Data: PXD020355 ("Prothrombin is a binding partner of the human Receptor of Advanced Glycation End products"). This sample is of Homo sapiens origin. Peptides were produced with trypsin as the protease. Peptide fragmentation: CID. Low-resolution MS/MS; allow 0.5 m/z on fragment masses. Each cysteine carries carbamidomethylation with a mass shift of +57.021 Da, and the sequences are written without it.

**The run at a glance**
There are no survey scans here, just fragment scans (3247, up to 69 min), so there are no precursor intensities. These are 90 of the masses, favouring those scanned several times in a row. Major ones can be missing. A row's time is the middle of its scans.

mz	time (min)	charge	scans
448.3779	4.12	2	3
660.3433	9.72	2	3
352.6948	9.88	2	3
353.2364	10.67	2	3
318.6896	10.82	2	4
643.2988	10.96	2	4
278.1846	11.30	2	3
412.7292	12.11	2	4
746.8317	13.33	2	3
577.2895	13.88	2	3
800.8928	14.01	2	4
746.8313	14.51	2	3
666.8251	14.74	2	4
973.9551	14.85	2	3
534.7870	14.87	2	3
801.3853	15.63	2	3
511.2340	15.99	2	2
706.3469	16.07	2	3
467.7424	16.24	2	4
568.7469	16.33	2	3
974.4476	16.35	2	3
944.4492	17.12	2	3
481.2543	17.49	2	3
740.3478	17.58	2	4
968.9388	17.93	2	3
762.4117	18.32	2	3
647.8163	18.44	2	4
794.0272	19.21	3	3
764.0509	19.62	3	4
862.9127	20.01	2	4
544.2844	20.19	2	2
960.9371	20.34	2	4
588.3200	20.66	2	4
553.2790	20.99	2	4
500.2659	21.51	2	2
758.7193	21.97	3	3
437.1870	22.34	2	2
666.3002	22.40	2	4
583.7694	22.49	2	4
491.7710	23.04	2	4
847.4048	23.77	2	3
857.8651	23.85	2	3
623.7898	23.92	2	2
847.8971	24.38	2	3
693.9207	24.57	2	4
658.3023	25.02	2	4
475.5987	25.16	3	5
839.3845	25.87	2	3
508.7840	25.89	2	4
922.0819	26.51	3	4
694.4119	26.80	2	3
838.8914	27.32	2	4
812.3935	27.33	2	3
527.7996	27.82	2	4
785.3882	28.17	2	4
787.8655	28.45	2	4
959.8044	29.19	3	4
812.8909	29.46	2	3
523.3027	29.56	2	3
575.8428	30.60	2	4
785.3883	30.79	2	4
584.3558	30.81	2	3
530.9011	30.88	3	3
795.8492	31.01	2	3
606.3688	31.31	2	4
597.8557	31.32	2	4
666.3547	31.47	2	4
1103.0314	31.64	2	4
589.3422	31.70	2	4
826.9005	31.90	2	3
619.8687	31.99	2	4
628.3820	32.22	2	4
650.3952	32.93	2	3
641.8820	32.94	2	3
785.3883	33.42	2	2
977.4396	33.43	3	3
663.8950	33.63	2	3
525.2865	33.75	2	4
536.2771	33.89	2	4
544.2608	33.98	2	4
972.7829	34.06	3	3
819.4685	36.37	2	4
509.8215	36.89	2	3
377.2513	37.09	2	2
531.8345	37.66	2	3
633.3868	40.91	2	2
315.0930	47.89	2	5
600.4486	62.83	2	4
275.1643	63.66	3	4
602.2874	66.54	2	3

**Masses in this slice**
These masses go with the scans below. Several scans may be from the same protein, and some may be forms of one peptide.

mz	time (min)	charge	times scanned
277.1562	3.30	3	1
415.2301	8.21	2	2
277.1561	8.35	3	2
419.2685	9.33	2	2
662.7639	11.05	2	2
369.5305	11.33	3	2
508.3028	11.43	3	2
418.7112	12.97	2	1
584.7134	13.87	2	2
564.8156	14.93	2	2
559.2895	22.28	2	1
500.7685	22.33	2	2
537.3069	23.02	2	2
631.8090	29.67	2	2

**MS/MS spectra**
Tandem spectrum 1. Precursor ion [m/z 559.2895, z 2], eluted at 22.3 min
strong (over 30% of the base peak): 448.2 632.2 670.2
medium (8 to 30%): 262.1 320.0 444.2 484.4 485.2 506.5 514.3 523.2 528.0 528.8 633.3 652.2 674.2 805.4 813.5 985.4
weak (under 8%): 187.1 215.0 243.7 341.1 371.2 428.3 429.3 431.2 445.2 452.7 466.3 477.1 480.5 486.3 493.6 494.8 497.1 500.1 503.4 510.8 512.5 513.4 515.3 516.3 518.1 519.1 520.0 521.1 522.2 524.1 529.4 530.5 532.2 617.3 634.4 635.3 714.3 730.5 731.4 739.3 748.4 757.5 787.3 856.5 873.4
Peptide: SQDILLSVEN - secure
Annotation: 262.1: y2; 431.2: y4-NH3; 444.2: b4; 448.2: y4; 652.2: b6-H2O; 670.2: b6; 674.2: y6; 739.3: b7-H2O; 757.5: b7; 856.5: b8; 985.4: b9

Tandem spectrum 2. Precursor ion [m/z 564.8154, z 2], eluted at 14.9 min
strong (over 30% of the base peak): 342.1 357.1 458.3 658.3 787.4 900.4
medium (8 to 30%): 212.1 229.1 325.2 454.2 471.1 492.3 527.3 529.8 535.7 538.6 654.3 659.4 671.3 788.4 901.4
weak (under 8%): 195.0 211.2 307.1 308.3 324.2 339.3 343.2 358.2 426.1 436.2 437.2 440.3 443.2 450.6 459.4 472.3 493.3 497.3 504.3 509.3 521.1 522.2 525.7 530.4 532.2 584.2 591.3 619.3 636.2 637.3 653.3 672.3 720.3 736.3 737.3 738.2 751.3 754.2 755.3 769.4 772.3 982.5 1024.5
Peptide: NNLELSTPLK - secure
Annotation: 211.2: b2-H2O; 212.1: b2-NH3; 229.1: b2; 324.2: b3-H2O; 325.2: b3-NH3; 339.3: y3-H2O; 342.1: b3; 357.1: y3; 358.2: y3 isotope; 440.3: y4-H2O; 443.2: a4; 454.2: b4-NH3; 458.3: y4; 459.4: y4 isotope; 471.1: b4; 472.3: b4 isotope; 527.3: y5-H2O; 584.2: b5; 653.3: b6-H2O; 654.3: b6-NH3; 658.3: y6; 659.4: y6 isotope; 671.3: b6; 672.3: b6 isotope; 754.2: b7-H2O; 769.4: y7-H2O; 772.3: b7; 787.4: y7; 788.4: y7 isotope; 900.4: y8; 901.4: y8 isotope; 982.5: b9

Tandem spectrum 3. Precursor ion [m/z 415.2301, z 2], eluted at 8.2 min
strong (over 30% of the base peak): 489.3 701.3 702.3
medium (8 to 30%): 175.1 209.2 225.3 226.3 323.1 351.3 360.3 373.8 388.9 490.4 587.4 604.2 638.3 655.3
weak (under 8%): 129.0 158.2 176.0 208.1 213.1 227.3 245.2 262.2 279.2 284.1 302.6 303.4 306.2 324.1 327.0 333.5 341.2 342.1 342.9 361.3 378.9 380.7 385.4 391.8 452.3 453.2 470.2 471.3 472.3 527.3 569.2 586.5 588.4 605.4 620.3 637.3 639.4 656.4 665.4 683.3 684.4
Peptide: KPDEGKR - secure
Annotation: 175.1: y1; 208.1: b2-H2O; 209.2: b2-NH3; 226.3: b2; 302.6: y5^2; 323.1: b3-H2O; 341.2: b3; 351.3: y6^2; 360.3: y3; 361.3: y3 isotope; 453.2: b4-NH3; 471.3: y4-H2O; 489.3: y4; 490.4: y4 isotope; 527.3: b5; 587.4: y5-NH3; 588.4: y5-NH3 isotope; 604.2: y5; 605.4: y5 isotope; 637.3: b6-H2O; 638.3: b6-NH3; 639.4: b6-NH3 isotope; 655.3: b6; 656.4: b6 isotope; 683.3: y6-H2O; 701.3: y6; 702.3: y6 isotope

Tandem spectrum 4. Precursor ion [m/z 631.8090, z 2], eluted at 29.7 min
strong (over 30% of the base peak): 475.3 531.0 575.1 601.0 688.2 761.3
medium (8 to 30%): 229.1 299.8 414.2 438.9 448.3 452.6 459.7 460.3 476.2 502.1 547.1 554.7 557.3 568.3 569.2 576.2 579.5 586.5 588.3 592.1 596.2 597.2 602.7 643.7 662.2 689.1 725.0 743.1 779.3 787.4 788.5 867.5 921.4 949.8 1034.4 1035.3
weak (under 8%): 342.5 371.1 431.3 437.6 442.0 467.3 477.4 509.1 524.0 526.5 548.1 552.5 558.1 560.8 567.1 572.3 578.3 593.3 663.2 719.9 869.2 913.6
Peptide: SCEVVSVCLPL - secure
Annotation: 229.1: y2; 502.1: y4; 557.3: b5-H2O; 558.1: b5-H2O isotope; 575.1: b5; 576.2: b5 isotope; 601.0: y5; 662.2: b6; 663.2: b6 isotope; 688.2: y6; 689.1: y6 isotope; 761.3: b7; 787.4: y7; 921.4: b8; 1034.4: b9

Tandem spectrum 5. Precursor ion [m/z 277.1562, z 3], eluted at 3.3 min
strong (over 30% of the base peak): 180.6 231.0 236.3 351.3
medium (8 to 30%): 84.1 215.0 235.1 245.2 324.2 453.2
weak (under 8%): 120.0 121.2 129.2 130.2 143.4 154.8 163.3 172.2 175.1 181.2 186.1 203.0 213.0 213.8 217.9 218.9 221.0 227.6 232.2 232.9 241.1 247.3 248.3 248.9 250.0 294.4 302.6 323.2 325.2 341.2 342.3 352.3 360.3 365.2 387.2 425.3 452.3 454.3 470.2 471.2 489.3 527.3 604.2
The same neutral mass as scan 3, at another charge, but 5 min earlier. The peaks in common include that scan's b3, y1, y4 and y6^2.
Peptide: KPDEGKR - secure
Annotation: 175.1: y1; 180.6: y3^2; 245.2: y4^2; 324.2: b3-NH3; 341.2: b3; 351.3: y6^2; 453.2: b4-NH3; 454.3: b4-NH3 isotope; 470.2: b4; 471.2: b4 isotope; 489.3: y4

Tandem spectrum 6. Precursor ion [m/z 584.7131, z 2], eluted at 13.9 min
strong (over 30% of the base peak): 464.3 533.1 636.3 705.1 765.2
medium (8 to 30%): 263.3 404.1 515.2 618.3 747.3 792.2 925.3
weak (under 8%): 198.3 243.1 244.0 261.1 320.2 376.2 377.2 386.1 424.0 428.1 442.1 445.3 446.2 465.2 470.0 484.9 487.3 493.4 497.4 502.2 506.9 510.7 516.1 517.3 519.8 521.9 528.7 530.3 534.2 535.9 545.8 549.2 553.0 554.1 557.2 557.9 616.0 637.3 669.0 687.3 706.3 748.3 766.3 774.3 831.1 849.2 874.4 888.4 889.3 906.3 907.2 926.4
Peptide: GDACEGDSGGPF - secure
Annotation: 244.0: b3; 263.3: y2; 320.2: y3; 377.2: y4; 386.1: b4-H2O; 404.1: b4; 446.2: y5-H2O; 464.3: y5; 465.2: y5 isotope; 515.2: b5-H2O; 533.1: b5; 534.2: b5 isotope; 618.3: y7-H2O; 636.3: y7; 637.3: y7 isotope; 687.3: b7-H2O; 705.1: b7; 706.3: b7 isotope; 747.3: y8-H2O; 748.3: y8-H2O isotope; 765.2: y8; 766.3: y8 isotope; 774.3: b8-H2O; 792.2: b8; 849.2: b9; 906.3: b10; 907.2: b10 isotope; 925.3: y9; 926.4: y9 isotope

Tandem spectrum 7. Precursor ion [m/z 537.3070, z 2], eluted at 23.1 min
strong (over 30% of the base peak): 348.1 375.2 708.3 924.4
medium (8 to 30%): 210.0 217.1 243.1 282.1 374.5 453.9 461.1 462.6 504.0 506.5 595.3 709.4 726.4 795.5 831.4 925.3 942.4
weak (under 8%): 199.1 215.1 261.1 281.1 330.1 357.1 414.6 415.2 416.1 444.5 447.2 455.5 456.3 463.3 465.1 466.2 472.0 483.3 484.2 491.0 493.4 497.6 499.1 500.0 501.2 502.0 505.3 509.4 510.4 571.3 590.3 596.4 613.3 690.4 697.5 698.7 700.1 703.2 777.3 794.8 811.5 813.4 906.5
Peptide: EIKIEISEL - secure
Annotation: 215.1: a2; 243.1: b2; 261.1: y2; 330.1: y3-H2O; 348.1: y3; 416.1: y7^2; 461.1: y4; 466.2: b4-H2O; 484.2: b4; 590.3: y5; 595.3: b5-H2O; 613.3: b5; 703.2: y6; 708.3: b6-H2O; 726.4: b6; 831.4: y7; 924.4: b8-H2O; 925.3: b8-H2O isotope; 942.4: b8

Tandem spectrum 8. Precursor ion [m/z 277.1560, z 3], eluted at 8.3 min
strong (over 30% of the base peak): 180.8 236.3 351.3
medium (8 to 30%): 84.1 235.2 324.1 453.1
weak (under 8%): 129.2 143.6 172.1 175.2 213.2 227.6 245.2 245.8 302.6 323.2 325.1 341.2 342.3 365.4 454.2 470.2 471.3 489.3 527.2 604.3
The same neutral mass as scan 3, at another charge and at about the same time. The peaks in common include that scan's b3, y1, y4, y5 and y6^2.
Peptide: KPDEGKR - secure
Annotation: 175.2: y1; 180.8: y3^2; 245.2: y4^2; 324.1: b3-NH3; 341.2: b3; 351.3: y6^2; 453.1: b4-NH3; 454.2: b4-NH3 isotope; 470.2: b4; 489.3: y4; 604.3: y5

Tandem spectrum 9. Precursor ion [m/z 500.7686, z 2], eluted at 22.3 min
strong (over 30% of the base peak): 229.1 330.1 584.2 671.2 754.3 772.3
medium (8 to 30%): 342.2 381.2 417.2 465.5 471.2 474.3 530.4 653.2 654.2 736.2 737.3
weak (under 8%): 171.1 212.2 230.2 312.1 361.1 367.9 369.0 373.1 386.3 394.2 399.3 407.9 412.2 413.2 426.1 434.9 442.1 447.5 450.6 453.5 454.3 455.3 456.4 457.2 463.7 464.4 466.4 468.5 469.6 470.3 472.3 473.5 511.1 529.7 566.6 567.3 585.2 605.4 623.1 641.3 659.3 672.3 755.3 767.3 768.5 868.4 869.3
Against scan 2, the neutral mass is about 128.09 Da lighter. The peaks in common include that scan's b3, b4, b5 and b6. Moved by the same mass: scan 2's y4 to 330.1 (y3 here), y6 to 530.4 (y5 here), y7 to 659.3 (y6 here).
Peptide: NNLELSTPL - secure
Annotation: 229.1: y2 or b2; 330.1: y3; 342.2: b3; 417.2: y4; 471.2: b4; 472.3: b4 isotope; 530.4: y5; 567.3: b5-NH3; 584.2: b5; 585.2: b5 isotope; 641.3: y6-H2O; 653.2: b6-H2O; 654.2: b6-NH3; 659.3: y6; 671.2: b6; 672.3: b6 isotope; 754.3: b7-H2O; 772.3: y7 or b7; 868.4: y8-H2O

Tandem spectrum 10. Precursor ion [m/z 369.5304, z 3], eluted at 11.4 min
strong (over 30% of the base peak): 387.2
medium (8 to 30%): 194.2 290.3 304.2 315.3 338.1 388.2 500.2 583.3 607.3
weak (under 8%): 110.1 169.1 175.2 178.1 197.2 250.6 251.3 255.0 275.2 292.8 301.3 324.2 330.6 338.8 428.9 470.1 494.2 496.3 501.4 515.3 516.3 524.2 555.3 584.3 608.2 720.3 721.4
Peptide: IHPVCLPDR - secure
Annotation: 110.1: Imm-H; 175.2: y1; 194.2: y3^2; 250.6: y4^2; 290.3: y2; 304.2: b5^2; 387.2: y3; 388.2: y3 isotope; 428.9: y7^2; 500.2: y4; 501.4: y4 isotope; 607.3: b5; 608.2: b5 isotope; 720.3: b6; 721.4: b6 isotope

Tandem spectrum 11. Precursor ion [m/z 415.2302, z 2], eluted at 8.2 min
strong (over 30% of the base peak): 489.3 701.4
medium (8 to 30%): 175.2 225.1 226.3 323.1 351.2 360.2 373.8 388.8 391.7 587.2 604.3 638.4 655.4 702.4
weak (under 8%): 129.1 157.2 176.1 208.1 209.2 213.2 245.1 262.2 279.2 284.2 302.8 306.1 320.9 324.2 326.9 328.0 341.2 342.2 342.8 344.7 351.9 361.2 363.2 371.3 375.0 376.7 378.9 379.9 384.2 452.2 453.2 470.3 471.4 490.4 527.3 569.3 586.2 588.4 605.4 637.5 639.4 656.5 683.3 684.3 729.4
Same precursor as scan 3 and at about the same time. The peaks in common include scan 3's b6, y1, y3, y4, y5, y5^2, y6 and y6^2.
Peptide: KPDEGKR - secure
Annotation: 175.2: y1; 208.1: b2-H2O; 209.2: b2-NH3; 226.3: b2; 302.8: y5^2; 323.1: b3-H2O; 341.2: b3; 351.2: y6^2; 360.2: y3; 361.2: y3 isotope; 453.2: b4-NH3; 471.4: y4-H2O; 489.3: y4; 490.4: y4 isotope; 527.3: b5; 587.2: y5-NH3; 588.4: y5-NH3 isotope; 604.3: y5; 605.4: y5 isotope; 637.5: b6-H2O; 638.4: b6-NH3; 639.4: b6-NH3 isotope; 655.4: b6; 656.5: b6 isotope; 683.3: y6-H2O; 701.4: y6; 702.4: y6 isotope

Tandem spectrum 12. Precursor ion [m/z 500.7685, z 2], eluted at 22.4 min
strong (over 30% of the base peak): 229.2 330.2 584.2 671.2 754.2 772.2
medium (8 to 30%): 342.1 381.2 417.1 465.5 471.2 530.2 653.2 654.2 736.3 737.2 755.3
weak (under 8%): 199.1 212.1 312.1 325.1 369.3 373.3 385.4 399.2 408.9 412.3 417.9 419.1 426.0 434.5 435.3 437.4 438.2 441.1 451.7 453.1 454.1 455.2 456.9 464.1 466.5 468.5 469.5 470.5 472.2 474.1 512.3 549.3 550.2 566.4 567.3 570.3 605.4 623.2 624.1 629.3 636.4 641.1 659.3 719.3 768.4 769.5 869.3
The same precursor as scan 9 and at about the same time. Recurring here: scan 9's b3, b4, b5, b6, y3, y4, y5 and y6.
Peptide: NNLELSTPL - secure
Annotation: 229.2: y2 or b2; 312.1: y3-H2O; 330.2: y3; 342.1: b3; 399.2: y4-H2O; 417.1: y4; 453.1: b4-H2O; 454.1: b4-NH3; 455.2: b4-NH3 isotope; 471.2: b4; 472.2: b4 isotope; 512.3: y5-H2O; 530.2: y5; 567.3: b5-NH3; 584.2: b5; 653.2: b6-H2O; 654.2: b6-NH3; 659.3: y6; 671.2: b6; 754.2: b7-H2O; 772.2: y7 or b7

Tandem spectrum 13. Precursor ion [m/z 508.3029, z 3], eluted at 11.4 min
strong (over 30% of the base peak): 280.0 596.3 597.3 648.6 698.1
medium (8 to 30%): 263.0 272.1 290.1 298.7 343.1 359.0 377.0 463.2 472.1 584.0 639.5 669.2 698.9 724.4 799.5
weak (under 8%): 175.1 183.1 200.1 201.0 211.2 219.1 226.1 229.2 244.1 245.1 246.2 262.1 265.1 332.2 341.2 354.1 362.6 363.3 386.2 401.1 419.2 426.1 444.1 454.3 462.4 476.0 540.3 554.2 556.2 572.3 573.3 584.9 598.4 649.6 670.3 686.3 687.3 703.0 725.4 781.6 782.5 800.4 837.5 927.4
Peptide: KVESELIKPINPR - secure
Annotation: 175.1: y1; 200.1: a2; 272.1: y2; 280.0: y7^3; 298.7: y5^2; 386.2: y3; 419.2: y7^2; 444.1: b4; 476.0: y8^2; 540.3: y9^2; 556.2: b5-NH3; 573.3: b5; 584.0: y10^2; 596.3: y5; 597.3: y5 isotope; 639.5: y11-H2O^2; 648.6: y11^2; 686.3: b6; 687.3: b6 isotope; 698.1: y12^2; 724.4: y6; 725.4: y6 isotope; 799.5: b7; 800.4: b7 isotope; 837.5: y7; 927.4: b8

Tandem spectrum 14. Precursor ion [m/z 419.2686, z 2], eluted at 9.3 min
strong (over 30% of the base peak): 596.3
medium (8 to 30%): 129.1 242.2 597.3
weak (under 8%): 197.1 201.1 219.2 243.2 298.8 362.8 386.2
Relative to scan 13, this peptide measures about 685.36 Da lighter. Shared peaks include that scan's y3, y5 and y5^2. Moved by the same mass: that scan's b8 to 242.2 (b2 here).
Peptide: IKPINPR - secure
Annotation: 242.2: b2; 298.8: y5^2; 362.8: y6^2; 386.2: y3; 596.3: y5; 597.3: y5 isotope

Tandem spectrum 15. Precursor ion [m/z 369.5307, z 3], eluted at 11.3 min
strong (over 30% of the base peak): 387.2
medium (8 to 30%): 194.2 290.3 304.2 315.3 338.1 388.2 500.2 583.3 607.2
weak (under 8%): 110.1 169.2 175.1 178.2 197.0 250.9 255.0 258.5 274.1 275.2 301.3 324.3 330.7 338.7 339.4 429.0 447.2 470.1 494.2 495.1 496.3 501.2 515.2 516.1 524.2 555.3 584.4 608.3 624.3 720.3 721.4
Same precursor as scan 10 and at about the same time. The peaks in common include scan 10's b5, b5^2, b6, y1, y2, y3, y3^2 and y4.
Peptide: IHPVCLPDR - secure
Annotation: 110.1: Imm-H; 175.1: y1; 194.2: y3^2; 290.3: y2; 304.2: b5^2; 387.2: y3; 388.2: y3 isotope; 500.2: y4; 501.2: y4 isotope; 607.2: b5; 608.3: b5 isotope; 720.3: b6; 721.4: b6 isotope

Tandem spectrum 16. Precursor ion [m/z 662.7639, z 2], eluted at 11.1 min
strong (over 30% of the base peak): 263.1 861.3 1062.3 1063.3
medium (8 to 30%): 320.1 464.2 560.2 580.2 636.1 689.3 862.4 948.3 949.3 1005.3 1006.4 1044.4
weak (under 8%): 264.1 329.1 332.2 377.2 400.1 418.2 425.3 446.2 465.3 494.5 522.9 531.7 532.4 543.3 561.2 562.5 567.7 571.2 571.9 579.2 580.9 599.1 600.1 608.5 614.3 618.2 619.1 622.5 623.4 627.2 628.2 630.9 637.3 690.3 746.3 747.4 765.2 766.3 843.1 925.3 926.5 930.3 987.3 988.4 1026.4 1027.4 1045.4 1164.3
Relative to scan 6, the neutral mass is about 156.10 Da heavier. The peaks in common include scan 6's y2, y3, y4, y5, y7, y8 and y9. Moved by the same mass: that scan's b3 to 400.1 (b4 here), b4 to 560.2 (b5 here), b5 to 689.3 (b6 here), b7 to 861.3 (b8 here), b8 to 948.3 (b9 here).
Peptide: RGDACEGDSGGPF - secure
Annotation: 263.1: y2; 320.1: y3; 329.1: b3; 377.2: y4; 400.1: b4; 446.2: y5-H2O; 464.2: y5; 465.3: y5 isotope; 560.2: b5; 580.2: b12^2; 618.2: y7-H2O; 619.1: y7-H2O isotope; 636.1: y7; 689.3: b6; 690.3: b6 isotope; 746.3: b7; 765.2: y8; 766.3: y8 isotope; 861.3: b8; 862.4: b8 isotope; 925.3: y9; 926.5: y9 isotope; 930.3: b9-H2O; 948.3: b9; 949.3: b9 isotope; 987.3: b10-H2O; 1005.3: b10; 1006.4: b10 isotope; 1044.4: b11-H2O; 1062.3: b11; 1063.3: b11 isotope

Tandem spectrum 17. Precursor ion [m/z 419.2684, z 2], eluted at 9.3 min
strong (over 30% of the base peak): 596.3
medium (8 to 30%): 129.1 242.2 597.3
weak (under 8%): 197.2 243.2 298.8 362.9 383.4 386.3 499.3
Same precursor as scan 14 and at about the same time. Recurring here: that scan's b2, y3, y5, y5^2 and y6^2.
Peptide: IKPINPR - secure
Annotation: 242.2: b2; 298.8: y5^2; 362.9: y6^2; 386.3: y3; 596.3: y5; 597.3: y5 isotope

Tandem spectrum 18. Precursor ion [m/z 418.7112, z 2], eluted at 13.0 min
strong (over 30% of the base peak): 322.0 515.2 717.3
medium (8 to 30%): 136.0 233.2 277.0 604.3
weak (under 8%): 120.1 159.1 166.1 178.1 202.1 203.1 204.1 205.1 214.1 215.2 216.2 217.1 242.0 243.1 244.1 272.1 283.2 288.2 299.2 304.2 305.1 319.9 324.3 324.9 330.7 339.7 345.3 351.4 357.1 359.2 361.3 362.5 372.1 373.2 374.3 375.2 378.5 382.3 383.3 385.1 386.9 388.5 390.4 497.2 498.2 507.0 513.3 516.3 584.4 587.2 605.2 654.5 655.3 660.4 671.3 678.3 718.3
Peptide: SAYPGQIT - secure
Annotation: 120.1: y1; 136.0: Imm-Y; 215.2: y2-H2O; 233.2: y2; 322.0: b3; 497.2: y5-H2O; 515.2: y5; 516.3: y5 isotope; 604.3: b6; 605.2: b6 isotope; 660.4: y6-H2O; 678.3: y6; 717.3: b7; 718.3: b7 isotope

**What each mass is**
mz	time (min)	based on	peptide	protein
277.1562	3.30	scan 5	KPDEGKR	F2
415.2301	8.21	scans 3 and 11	KPDEGKR	F2
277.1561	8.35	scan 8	KPDEGKR	F2
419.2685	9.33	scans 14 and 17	IKPINPR	PROS1
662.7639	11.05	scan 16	RGDACEGDSGGPF	F2
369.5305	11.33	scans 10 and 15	IHPVCLPDR	F2
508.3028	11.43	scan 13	KVESELIKPINPR	PROS1
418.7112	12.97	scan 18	SAYPGQIT	PRSS1 of Bos taurus, a contaminant
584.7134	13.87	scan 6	GDACEGDSGGPF	F2
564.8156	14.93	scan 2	NNLELSTPLK	PROS1
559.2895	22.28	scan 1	SQDILLSVEN	PROS1
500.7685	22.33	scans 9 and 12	NNLELSTPL	PROS1
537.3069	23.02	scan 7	EIKIEISEL	KRT2 (or a close relative), a contaminant
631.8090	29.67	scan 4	SCEVVSVCLPL	PROS1

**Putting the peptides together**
- Scans 1, 2, 4, 9, 12, 13, 14 and 17: 6 peptides of Vitamin K-dependent protein S (PROS1, P07225). These scans cover residues 281-291, 433-445, 547-556 and 582-591 of its 676 residues.
- Scans 3, 5, 6, 8, 10, 11, 15 and 16: 4 peptides of Prothrombin (F2, P00734). These scans cover residues 478-486 and 554-572 of its 622 residues.